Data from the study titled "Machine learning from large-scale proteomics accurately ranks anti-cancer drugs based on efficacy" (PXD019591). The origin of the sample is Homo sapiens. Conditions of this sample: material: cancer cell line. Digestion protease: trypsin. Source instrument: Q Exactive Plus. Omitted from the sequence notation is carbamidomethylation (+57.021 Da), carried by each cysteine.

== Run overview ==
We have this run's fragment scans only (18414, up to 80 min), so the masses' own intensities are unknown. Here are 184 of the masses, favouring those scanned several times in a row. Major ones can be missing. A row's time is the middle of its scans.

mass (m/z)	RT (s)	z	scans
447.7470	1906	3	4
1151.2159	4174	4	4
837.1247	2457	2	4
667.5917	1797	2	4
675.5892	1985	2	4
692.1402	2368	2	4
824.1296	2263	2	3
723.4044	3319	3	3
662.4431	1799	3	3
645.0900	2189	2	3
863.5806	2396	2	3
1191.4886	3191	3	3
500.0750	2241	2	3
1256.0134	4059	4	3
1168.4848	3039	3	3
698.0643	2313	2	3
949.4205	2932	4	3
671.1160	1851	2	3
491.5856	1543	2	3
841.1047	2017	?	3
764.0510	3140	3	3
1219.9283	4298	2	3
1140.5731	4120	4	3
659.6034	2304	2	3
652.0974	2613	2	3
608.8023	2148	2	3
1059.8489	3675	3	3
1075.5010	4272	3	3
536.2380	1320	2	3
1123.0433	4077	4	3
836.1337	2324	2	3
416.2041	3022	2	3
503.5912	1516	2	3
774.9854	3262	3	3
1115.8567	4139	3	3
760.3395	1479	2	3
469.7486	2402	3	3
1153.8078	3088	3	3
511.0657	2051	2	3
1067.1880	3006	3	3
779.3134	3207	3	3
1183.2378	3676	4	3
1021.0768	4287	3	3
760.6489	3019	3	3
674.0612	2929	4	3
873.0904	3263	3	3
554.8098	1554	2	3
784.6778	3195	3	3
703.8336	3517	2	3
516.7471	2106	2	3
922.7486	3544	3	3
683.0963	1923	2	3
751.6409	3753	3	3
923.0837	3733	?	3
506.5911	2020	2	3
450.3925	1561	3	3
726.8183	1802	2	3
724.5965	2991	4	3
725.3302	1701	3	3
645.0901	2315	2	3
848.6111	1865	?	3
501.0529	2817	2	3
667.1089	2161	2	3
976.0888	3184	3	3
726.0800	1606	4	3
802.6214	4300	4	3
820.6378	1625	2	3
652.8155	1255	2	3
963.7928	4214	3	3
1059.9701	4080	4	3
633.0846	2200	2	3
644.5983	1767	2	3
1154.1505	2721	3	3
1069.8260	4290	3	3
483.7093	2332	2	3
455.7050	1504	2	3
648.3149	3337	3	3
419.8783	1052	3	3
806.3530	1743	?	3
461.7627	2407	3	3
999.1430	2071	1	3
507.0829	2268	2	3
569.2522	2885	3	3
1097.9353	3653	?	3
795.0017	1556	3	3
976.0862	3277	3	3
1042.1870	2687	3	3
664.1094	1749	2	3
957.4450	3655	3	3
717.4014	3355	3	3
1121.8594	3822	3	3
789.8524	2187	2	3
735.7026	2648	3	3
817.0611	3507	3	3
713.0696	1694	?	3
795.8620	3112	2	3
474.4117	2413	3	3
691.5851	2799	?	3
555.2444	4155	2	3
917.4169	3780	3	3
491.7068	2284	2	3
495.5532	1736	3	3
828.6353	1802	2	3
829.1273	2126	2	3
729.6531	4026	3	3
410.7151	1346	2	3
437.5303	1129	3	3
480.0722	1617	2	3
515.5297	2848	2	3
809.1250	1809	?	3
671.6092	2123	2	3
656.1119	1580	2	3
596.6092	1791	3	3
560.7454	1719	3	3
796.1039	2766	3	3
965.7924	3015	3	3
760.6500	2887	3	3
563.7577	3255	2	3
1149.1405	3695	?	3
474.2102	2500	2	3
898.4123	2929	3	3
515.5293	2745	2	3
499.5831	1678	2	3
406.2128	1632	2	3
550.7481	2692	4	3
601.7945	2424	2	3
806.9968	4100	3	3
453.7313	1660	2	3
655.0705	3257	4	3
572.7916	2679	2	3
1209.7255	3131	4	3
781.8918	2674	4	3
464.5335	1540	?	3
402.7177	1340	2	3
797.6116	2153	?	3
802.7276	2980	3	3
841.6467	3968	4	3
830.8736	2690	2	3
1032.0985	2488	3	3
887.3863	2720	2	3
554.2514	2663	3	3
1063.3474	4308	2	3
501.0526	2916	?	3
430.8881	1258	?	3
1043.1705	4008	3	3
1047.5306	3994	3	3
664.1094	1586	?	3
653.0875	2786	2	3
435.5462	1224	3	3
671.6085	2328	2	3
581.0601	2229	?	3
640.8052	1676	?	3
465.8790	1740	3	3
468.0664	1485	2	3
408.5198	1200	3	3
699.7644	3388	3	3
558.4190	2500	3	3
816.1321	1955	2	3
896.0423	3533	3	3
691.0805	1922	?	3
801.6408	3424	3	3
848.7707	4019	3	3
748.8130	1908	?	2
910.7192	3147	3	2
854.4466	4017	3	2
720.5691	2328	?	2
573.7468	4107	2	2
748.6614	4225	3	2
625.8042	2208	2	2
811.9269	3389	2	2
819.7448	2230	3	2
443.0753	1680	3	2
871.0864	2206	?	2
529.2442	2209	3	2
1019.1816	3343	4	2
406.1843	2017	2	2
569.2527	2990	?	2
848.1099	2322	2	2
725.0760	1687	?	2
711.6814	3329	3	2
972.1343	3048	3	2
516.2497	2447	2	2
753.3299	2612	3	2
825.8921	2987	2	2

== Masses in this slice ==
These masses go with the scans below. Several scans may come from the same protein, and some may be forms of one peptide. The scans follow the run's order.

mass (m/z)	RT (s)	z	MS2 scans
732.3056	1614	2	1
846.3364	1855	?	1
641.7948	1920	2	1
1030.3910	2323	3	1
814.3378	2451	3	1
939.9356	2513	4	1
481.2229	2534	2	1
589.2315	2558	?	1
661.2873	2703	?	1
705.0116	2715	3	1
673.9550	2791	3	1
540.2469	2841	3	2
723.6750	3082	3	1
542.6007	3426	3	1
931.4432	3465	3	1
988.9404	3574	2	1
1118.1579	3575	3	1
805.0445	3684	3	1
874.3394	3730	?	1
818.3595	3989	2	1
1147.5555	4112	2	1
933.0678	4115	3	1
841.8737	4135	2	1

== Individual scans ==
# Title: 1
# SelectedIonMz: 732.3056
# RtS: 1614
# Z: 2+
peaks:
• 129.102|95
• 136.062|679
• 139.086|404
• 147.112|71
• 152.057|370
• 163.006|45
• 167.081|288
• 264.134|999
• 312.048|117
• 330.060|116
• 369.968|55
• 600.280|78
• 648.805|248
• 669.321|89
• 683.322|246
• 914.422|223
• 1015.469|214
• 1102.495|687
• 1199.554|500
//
Peptide matches:
1. S[Phospho]PPSTGSTYGSSQK	confident, 99%
Fragment matches:
b3-98	264.134
y11	1102.495
y12	1199.554
b2-98	167.081
y13^2	648.805
prec-98^2	683.322
y9	914.422
y10	1015.469
y1-18	129.102
y6	669.321
y12^2	600.280
y1	147.112

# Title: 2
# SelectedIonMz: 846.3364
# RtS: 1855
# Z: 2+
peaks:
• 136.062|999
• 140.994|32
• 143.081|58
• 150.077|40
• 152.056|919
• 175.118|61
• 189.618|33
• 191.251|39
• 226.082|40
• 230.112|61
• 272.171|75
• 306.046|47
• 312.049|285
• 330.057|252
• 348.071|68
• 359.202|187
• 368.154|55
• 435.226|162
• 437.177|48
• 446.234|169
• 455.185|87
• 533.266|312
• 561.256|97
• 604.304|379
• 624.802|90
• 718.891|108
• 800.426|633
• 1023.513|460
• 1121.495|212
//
Peptide matches:
1. AASSSS[Phospho]PGS[Phospho]PVASSPSR	leaning, 65%
2. AASS[Phospho]SSPGS[Phospho]PVASSPSR	doubtful, 20%
3. AASSS[Phospho]SPGS[Phospho]PVASSPSR	doubtful, 10%
The fragments leave the site open.
Fragment matches under the best match:
y8	800.426
y11-98	1023.513
y6	604.304
y5	533.266
y11	1121.495
y3	359.202
y4	446.234
y9-98^2	435.226
y11^2	561.256
y1	175.118
b3	230.112
b2	143.081

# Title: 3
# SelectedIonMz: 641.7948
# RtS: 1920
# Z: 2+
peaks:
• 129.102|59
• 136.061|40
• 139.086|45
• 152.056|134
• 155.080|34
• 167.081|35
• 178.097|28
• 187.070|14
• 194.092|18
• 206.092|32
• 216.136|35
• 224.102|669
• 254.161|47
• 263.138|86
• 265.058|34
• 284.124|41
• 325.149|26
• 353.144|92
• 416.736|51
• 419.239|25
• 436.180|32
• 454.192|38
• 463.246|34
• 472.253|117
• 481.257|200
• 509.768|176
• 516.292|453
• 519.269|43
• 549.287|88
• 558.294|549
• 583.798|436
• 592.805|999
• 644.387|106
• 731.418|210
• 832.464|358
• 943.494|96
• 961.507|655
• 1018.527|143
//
Peptide matches:
1. S[Phospho]PGETSKPRPF	confident, 99%
Fragment matches:
prec-98^2	592.805
b3-98	224.102
y8	961.507
y10^2	558.294
y4	516.292
y7	832.464
y6	731.418
y8^2	481.257
y9^2	509.768
y9	1018.527
y8-18^2	472.253
y5	644.387
y8-18	943.494
b4-98	353.144
y10-18^2	549.287
y2	263.138
y7^2	416.736
internal PR	254.161
internal PGE	284.124
b5-98	454.192
internal SK	216.136
b2-98	167.081
internal PG	155.080
b2	265.058
y3	419.239
internal GE	187.070

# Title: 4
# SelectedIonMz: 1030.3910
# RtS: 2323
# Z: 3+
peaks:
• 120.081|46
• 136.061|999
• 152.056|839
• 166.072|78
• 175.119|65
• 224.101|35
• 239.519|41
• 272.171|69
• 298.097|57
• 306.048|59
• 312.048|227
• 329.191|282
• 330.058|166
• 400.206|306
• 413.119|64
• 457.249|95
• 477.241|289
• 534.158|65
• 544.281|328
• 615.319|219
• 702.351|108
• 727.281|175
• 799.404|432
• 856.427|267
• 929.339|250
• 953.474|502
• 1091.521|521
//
Peptide matches:
1. HCDSINSDFGSESGGCGDSS[Phospho]PGPSASQGPR	tentative, 45%
2. HCDSINSDFGSESGGCGDS[Phospho]SPGPSASQGPR	doubtful, 15%
3. HCDSINSDFGS[Phospho]ESGGCGDSSPGPSASQGPR	doubtful, 15%
4. HCDSINSDFGSES[Phospho]GGCGDSSPGPSASQGPR	doubtful, 10%
The fragments leave the site open.
Fragment matches under the best match:
y10	953.474
y8	799.404
y5	544.281
y8^2	400.206
y10^2	477.241
y3	329.191
y9	856.427
b8	929.339
y6	615.319
b6	727.281
y7	702.351
y4	457.249
y2	272.171
y1	175.119
b3	413.119
b2	298.097
imm. F	120.081

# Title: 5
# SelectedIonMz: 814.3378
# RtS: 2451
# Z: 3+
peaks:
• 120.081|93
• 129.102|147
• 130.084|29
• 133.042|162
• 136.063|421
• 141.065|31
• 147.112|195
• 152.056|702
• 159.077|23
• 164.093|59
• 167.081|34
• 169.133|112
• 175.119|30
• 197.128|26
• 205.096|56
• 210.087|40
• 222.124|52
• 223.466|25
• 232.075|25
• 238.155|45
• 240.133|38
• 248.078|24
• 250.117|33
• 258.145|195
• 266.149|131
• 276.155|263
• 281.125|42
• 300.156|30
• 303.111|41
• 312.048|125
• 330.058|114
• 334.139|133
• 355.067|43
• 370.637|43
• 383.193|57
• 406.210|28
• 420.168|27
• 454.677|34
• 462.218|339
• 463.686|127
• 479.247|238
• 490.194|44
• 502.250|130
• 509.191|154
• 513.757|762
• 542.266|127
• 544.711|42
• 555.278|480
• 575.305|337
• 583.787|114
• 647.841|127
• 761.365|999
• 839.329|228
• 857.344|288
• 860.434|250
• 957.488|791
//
Peptide matches:
1. EM[Oxidation]EHNTVCAAGTS[Phospho]PVGEIGEEK	fairly confident, 90%
2. EM[Oxidation]EHNTVCAAGT[Phospho]SPVGEIGEEK	doubtful, 5%
The fragments leave the site open.
Fragment matches under the best match:
y7	761.365
y9	957.488
y10-98^2	513.757
y4	462.218
y5	575.305
b7	857.344
y2	276.155
y8	860.434
y9^2	479.247
b7-18	839.329
y1	147.112
y2-18	258.145
imm. C(cam)	133.042
b8^2	509.191
y1-18	129.102
internal PV-28	169.133
internal PVGE	383.193
b6-18^2	370.637
b9^2	544.711
internal CAA	303.111
internal GT-18	141.065
internal GEI	300.156
y1-17	130.084
b7-18^2	420.168
internal PV	197.128
internal CA	232.075
internal GT	159.077

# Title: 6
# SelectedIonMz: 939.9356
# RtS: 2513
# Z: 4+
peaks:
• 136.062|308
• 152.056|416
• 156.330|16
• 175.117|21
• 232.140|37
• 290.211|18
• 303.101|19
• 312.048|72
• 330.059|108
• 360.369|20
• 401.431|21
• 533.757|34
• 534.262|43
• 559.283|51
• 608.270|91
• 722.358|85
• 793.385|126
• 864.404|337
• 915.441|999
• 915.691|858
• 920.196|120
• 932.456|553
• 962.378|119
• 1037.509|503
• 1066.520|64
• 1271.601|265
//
Peptide matches:
1. [Acetyl]-MEPAPARS[Phospho]PRPQQDPARPQEPTMPPPETPSEGR	tentative, 60%
Fragment matches:
prec-98^4	915.441
prec-98^4+i	915.691
y25^3	932.456
y19^2	1037.509
b8-98	864.404
y23^2	1271.601
b14-98^2	793.385
b8	962.378
b10^2	608.270
internal PRPQQD	722.358
y10	1066.520
b10-98^2	559.283
y10^2+i	534.262
y2	232.140
y10^2	533.757
y1	175.117
b2	303.101

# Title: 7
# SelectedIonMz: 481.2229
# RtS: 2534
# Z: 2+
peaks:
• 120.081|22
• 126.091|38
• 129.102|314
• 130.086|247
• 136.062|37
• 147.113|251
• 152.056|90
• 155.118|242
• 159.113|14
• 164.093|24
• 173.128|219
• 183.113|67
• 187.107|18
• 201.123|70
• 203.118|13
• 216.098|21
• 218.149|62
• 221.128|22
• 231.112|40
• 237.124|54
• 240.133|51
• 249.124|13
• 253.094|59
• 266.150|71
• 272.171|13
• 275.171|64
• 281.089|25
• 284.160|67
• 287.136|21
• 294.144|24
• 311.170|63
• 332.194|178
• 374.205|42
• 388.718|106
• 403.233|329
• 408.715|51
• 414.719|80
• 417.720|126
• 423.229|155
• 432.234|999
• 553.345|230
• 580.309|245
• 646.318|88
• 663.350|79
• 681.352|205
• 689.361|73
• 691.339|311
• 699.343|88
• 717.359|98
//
Peptide matches:
1. S[Phospho]LTFTGGAK	fairly confident, 95%
Fragment matches:
prec-98^2	432.234
y1-18	129.102
y1	147.113
y1-17	130.086
y6	580.309
y7	681.352
y4	332.194
y8-18^2	388.718
b8-98	717.359
b7-98	646.318
y7-18	663.350
y2-17	201.123
b3-98	284.160
b2-98	183.113
y3	275.171
y2	218.149
a2	253.094
internal TF-18	231.112
b2	281.089
imm. F	120.081
internal TF-28	221.128
internal TGGA	287.136
internal TGG	216.098
internal TF	249.124

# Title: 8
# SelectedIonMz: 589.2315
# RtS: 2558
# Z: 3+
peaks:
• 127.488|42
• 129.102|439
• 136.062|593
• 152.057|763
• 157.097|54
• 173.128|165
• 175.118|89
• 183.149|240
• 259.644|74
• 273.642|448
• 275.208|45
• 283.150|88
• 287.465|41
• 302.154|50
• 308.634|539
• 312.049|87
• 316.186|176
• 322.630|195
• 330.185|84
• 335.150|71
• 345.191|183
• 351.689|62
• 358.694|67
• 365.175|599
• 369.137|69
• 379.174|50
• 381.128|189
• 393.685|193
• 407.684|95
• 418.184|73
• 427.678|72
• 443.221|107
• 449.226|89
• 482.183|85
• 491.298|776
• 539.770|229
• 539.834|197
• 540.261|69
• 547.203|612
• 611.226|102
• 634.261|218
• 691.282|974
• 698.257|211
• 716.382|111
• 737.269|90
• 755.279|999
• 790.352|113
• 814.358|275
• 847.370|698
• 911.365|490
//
Peptide matches:
1. GRS[Phospho]PS[Phospho]PIGVGSEM[Oxidation]CR	confident, 99%
Fragment matches:
y6	755.279
y6-64	691.282
y8-64	847.370
b5-98	547.203
y8	911.365
b8-98	814.358
y5-64	634.261
y5	698.257
b6-98^2	322.630
b3	381.128
y7-64	790.352
y4	611.226
b8-98^2	407.684
y6-18	737.269
y1	175.118
b3-98	283.150
y3	482.183
y3-64	418.184
y7^2	427.678
y2	335.150
y6-18^2	369.137
b7-98^2	379.174

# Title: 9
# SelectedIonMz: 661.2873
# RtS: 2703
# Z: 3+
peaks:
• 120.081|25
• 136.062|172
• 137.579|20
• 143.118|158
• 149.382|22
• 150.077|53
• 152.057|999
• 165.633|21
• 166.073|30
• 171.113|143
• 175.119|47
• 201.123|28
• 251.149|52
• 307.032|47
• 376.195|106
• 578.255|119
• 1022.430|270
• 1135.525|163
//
Peptide matches:
1. VASGS[Phospho]DLHLTDIDSDSNR	tentative, 50%
2. VAS[Phospho]GSDLHLTDIDSDSNR	doubtful, 35%
The fragments leave the site open.
Fragment matches under the best match:
y9	1022.430
y10	1135.525
a2	143.118
b2	171.113
y5	578.255
y3	376.195
internal LH	251.149
y1	175.119

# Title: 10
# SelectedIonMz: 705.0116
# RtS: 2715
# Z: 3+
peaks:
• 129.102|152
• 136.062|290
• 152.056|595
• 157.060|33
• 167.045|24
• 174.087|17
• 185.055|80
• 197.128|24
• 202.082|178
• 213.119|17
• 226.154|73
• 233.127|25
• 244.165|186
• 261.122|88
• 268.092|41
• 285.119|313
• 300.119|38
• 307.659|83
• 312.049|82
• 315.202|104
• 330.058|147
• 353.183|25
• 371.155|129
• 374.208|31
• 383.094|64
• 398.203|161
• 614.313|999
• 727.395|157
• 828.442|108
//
Peptide matches:
1. SNT[Phospho]ISKPYISNTLPSDAPK	leaning, 65%
2. SNTISKPYIS[Phospho]NTLPSDAPK	doubtful, 10%
3. SNTISKPY[Phospho]ISNTLPSDAPK	doubtful, 5%
The fragments leave the site open.
Fragment matches under the best match:
y6	614.313
b3-98	285.119
y2	244.165
b2	202.082
b4-98	398.203
y7	727.395
y1-18	129.102
internal PSDA	371.155
y8	828.442
y3	315.202
internal PY	261.122
y6^2	307.659
b2-17	185.055
y2-18	226.154
b3	383.094
internal PSD	300.119
internal PYI	374.208
internal PY-28	233.127
a2	174.087

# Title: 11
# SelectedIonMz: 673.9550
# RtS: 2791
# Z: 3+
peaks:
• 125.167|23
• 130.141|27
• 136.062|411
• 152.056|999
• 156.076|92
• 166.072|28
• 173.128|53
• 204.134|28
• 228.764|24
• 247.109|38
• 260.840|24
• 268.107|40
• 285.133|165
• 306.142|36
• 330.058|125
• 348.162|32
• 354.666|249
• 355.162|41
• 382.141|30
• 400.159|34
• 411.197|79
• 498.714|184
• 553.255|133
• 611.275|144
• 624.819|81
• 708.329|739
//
Peptide matches:
1. FHDTSS[Phospho]PLM[Oxidation]VTPPSAEAH	tentative, 50%
2. FHDTSSPLM[Oxidation]VT[Phospho]PPSAEAH	doubtful, 15%
3. FHDTS[Phospho]SPLM[Oxidation]VTPPSAEAH	doubtful, 15%
4. FHDT[Phospho]SSPLM[Oxidation]VTPPSAEAH	doubtful, 5%
The fragments leave the site open.
Fragment matches under the best match:
y7	708.329
y7^2	354.666
b2	285.133
y6	611.275
internal PPSAEA	553.255
y1	156.076
y6^2	306.142
b3	400.159

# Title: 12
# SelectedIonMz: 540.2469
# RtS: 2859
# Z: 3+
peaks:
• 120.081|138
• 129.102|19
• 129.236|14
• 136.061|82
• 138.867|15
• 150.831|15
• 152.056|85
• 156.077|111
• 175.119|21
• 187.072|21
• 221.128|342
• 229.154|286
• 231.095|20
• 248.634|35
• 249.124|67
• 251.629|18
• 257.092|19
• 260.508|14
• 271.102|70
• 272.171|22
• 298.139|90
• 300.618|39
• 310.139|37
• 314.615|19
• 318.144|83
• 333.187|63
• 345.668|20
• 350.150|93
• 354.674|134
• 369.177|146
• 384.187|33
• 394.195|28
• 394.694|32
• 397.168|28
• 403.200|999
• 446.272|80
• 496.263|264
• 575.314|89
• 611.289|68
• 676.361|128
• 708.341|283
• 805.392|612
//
Peptide matches:
1. TFS[Phospho]LDAVPPDHSPR	fairly confident, 95%
Fragment matches:
y7^2	403.200
y7	805.392
a2	221.128
y6	708.341
y4	496.263
imm. F	120.081
y6^2	354.674
b3-98	318.144
y5	611.289
b2	249.124
internal PPD	310.139
y4^2	248.634
y7-18^2	394.195
y2	272.171
y1	175.119
internal DA	187.072
y6-18^2	345.668

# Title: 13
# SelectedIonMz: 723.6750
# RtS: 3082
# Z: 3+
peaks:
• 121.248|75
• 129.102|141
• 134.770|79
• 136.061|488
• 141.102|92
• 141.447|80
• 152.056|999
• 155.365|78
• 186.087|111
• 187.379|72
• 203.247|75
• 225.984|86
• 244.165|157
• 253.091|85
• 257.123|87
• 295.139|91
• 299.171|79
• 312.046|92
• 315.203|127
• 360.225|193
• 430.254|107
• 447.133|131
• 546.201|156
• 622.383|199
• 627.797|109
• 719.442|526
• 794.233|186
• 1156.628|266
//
Peptide matches:
1. TDDDVIGQAPAEAS[Phospho]PPPIAPK	fairly confident, 90%
Fragment matches:
y7	719.442
y12-98	1156.628
y6	622.383
y7^2	360.225
y2	244.165
b5	546.201
y1-18	129.102
b4	447.133
y3	315.203
y9-98^2	430.254
internal GQA	257.123
internal IGQ	299.171

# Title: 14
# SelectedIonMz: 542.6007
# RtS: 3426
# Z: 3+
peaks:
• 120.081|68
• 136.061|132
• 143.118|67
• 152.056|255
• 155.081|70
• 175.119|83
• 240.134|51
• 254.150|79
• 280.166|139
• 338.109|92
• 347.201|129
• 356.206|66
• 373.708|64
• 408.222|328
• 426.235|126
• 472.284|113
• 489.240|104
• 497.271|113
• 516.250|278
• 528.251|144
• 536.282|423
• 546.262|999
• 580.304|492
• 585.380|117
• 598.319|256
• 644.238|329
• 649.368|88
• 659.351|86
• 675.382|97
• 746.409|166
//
Peptide matches:
1. PGLSAATLASLGGTSS[Phospho]R	doubtful, 35%
2. PGLSAATLASLGGTS[Phospho]SR	doubtful, 35%
3. PGLSAATLASLGGT[Phospho]SSR	doubtful, 25%
The fragments leave the site open.
Fragment matches under the best match:
y6-98	546.262
b7-18	580.304
y6	644.238
b5-18	408.222
b7	598.319
b5	426.235
b6	497.271
y5-98	489.240
y7-98	659.351
y1	175.119
b2	155.081

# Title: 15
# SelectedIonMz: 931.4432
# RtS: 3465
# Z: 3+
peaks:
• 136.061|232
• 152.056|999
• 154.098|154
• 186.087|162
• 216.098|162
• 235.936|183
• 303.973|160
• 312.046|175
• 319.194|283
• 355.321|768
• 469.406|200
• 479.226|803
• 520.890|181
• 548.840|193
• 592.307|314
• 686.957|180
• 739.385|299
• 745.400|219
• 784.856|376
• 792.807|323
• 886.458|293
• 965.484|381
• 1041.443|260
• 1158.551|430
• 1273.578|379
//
Peptide matches: unassigned

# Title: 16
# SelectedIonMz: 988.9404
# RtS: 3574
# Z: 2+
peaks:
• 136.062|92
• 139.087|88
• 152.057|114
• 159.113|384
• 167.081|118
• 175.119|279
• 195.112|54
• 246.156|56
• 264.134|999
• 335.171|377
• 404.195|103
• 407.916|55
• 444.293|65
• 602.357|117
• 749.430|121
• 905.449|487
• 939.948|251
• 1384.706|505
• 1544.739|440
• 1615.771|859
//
Peptide matches:
1. S[Phospho]PPACSSSSSSLFSAVVAR	confident, 99%
Fragment matches:
b3-98	264.134
y16	1615.771
y14	1384.706
y18^2	905.449
y15	1544.739
b4-98	335.171
y1	175.119
prec-98^2	939.948
y7	749.430
b2-98	167.081
y6	602.357
y4	444.293
y2	246.156
internal PP	195.112

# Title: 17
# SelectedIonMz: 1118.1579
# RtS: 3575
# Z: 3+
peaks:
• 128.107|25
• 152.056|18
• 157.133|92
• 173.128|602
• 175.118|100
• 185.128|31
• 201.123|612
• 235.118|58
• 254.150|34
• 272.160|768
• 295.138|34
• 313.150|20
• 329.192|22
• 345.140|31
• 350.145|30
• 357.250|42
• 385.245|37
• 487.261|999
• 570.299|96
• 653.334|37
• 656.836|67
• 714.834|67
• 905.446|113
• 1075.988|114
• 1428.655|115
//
Peptide matches:
1. TVAIS[Phospho]DAAQLPHDYCTTPGGTLFSTT[Phospho]PGGTR	doubtful, 25%
2. TVAISDAAQLPHDYCTT[Phospho]PGGTLFSTT[Phospho]PGGTR	doubtful, 25%
3. TVAISDAAQLPHDY[Phospho]CTTPGGTLFSTT[Phospho]PGGTR	doubtful, 10%
4. TVAISDAAQLPHDYCT[Phospho]TPGGTLFSTT[Phospho]PGGTR	doubtful, 5%
The fragments leave the site open.
Fragment matches under the best match:
y5	487.261
b3	272.160
b2	201.123
a2	173.128
y14	1428.655
y9-98	905.446
y1	175.118
y6-98	570.299
internal AI-28	157.133
y14^2	714.834
internal PH	235.118
a4	357.250
b4	385.245
b3-18	254.150
internal AI	185.128
internal PHD	350.145
internal TPGG	313.150

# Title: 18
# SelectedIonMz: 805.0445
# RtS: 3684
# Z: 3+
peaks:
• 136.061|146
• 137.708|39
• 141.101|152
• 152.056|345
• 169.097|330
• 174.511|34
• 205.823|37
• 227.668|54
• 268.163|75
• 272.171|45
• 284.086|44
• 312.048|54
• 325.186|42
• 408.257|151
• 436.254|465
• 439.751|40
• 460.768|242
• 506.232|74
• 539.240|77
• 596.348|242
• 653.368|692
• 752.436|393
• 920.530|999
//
Peptide matches:
1. VS[Phospho]PGLPS[Phospho]PNLENGAPAVGPVQPR	fairly confident, 90%
Fragment matches:
y9	920.530
y6	653.368
b5-98	436.254
y7	752.436
b2-98	169.097
y9^2	460.768
y5	596.348
internal PGL	268.163
y2	272.171
internal PNL	325.186

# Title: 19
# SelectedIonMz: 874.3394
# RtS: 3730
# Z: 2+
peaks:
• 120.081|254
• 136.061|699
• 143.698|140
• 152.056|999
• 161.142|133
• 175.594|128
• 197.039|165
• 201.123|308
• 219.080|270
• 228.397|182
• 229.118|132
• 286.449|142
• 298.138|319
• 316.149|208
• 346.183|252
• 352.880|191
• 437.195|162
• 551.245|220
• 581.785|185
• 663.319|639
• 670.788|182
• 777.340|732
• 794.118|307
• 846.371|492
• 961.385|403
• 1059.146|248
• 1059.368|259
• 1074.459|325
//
Peptide matches:
1. DISMEIDS[Phospho]PENMMR	confident, 99%
Fragment matches:
y6	777.340
y7-98	846.371
y8-98	961.385
y9-98	1074.459
b3-18	298.138
a2	201.123
internal SM	219.080
y8	1059.368
y4	551.245
b3	316.149
y3	437.195
b2	229.118

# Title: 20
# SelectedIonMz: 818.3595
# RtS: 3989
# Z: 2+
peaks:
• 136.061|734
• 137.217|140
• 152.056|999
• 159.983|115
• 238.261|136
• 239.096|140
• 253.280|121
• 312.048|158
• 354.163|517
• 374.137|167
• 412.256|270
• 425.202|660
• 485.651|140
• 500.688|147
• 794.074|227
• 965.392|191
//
Peptide matches:
1. [Gln->pyro-Glu]-QELAVFCS[Phospho]PEPPAK	fairly confident, 90%
Fragment matches:
b4	425.202
b3	354.163
y4	412.256
y8	965.392

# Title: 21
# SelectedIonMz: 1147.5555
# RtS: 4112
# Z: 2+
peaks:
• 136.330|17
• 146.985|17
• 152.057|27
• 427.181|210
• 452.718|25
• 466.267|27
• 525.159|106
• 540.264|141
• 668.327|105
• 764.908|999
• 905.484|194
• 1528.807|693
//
Peptide matches:
1. S[Phospho]IEDLQPPSALSAPFTNSLAR	tentative, 60%
Fragment matches:
y15^2	764.908
y15	1528.807
b4-98	427.181
y8	905.484
b5-98	540.264
b4	525.159
b6-98	668.327
internal PPSAL	466.267

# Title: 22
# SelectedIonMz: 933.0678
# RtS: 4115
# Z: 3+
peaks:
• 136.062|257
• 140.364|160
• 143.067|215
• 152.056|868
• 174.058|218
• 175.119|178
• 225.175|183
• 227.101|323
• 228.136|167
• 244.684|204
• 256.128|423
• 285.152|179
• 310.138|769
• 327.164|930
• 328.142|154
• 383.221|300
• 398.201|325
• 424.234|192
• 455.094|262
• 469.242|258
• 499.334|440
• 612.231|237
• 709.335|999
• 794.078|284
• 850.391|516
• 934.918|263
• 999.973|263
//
Peptide matches:
1. [Acetyl]-MEPETALWGPDLQGPEQS[Phospho]PNDAHR	fairly confident, 90%
Fragment matches:
y6	709.335
y16-98^2	850.391
y3	383.221
y18-98^2	999.973
b5-18	612.231
b1	174.058
y1	175.119

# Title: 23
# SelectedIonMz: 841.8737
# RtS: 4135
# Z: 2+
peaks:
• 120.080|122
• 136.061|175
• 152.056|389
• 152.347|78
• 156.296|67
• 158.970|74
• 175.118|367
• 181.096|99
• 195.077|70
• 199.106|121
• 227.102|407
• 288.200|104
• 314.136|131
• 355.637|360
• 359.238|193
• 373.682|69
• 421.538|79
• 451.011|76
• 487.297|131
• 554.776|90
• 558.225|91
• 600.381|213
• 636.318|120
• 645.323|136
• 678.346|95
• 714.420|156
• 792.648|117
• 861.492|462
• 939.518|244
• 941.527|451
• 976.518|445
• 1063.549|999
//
Peptide matches:
1. [Gln->pyro-Glu]-QTT[Phospho]PESDFNLQALR	leaning, 65%
2. [Gln->pyro-Glu]-QT[Phospho]TPESDFNLQALR	doubtful, 30%
The fragments leave the site open.
Fragment matches under the best match:
y9	1063.549
y7	861.492
y8	976.518
internal PE	227.102
y1	175.118
y5	600.381
y3	359.238
y6	714.420
y11^2	645.323
y4	487.297
internal PES	314.136
imm. F	120.080
internal PE-28	199.106
y11-18^2	636.318
y2	288.200
b2-18	195.077

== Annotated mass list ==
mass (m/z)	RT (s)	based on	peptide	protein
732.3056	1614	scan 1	S[Phospho]PPSTGSTYGSSQK	THRAP3
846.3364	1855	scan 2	AASSSS[Phospho]PGS[Phospho]PVASSPSR (site uncertain)	GBF1 (or a close relative)
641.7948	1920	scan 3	S[Phospho]PGETSKPRPF	NSFL1C
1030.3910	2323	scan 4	HCDSINSDFGSESGGCGDSS[Phospho]PGPSASQGPR (site uncertain)	NEK9
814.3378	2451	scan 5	EM[Oxidation]EHNTVCAAGTS[Phospho]PVGEIGEEK (site uncertain)	SON
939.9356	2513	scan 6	[Acetyl]-MEPAPARS[Phospho]PRPQQDPARPQEPTMPPPETPSEGR (uncertain)	PML, if the peptide is right
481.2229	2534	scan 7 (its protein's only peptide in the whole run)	S[Phospho]LTFTGGAK	RASSF8 (rests on one peptide)
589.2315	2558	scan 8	GRS[Phospho]PS[Phospho]PIGVGSEM[Oxidation]CR	MTCL1
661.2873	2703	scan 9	VASGS[Phospho]DLHLTDIDSDSNR (site uncertain)	MYO18A
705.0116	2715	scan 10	SNT[Phospho]ISKPYISNTLPSDAPK (site uncertain)	COBLL1
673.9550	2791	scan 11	FHDTSS[Phospho]PLM[Oxidation]VTPPSAEAH (site uncertain)	EPS15L1
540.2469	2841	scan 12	TFS[Phospho]LDAVPPDHSPR	RTKN
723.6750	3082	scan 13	TDDDVIGQAPAEAS[Phospho]PPPIAPK	COBLL1
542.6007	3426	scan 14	PGLSAATLASLGGTSS[Phospho]R (site uncertain)	LRRFIP1
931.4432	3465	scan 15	not assigned	-
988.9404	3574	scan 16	S[Phospho]PPACSSSSSSLFSAVVAR	ERF
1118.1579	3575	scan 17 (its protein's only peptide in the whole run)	TVAIS[Phospho]DAAQLPHDYCTTPGGTLFSTT[Phospho]PGGTR (only a guess)	EIF4EBP2, if the peptide is right (rests on one peptide)
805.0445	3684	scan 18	VS[Phospho]PGLPS[Phospho]PNLENGAPAVGPVQPR	LIMD1
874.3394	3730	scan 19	DISMEIDS[Phospho]PENMMR	CCDC6
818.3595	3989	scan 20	[Gln->pyro-Glu]-QELAVFCS[Phospho]PEPPAK	TLN1
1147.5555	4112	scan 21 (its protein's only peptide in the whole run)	S[Phospho]IEDLQPPSALSAPFTNSLAR (uncertain)	FMNL3, if the peptide is right (rests on one peptide)
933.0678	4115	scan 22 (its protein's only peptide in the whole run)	[Acetyl]-MEPETALWGPDLQGPEQS[Phospho]PNDAHR	ZNF629 (rests on one peptide)
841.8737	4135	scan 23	[Gln->pyro-Glu]-QTT[Phospho]PESDFNLQALR (site uncertain)	HAUS6

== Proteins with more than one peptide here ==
- Scans 10 and 13: 2 peptides of Cordon-bleu protein-like 1 (COBLL1, Q53SF7). These scans cover residues 273-291 and 934-954 of its 1128 residues.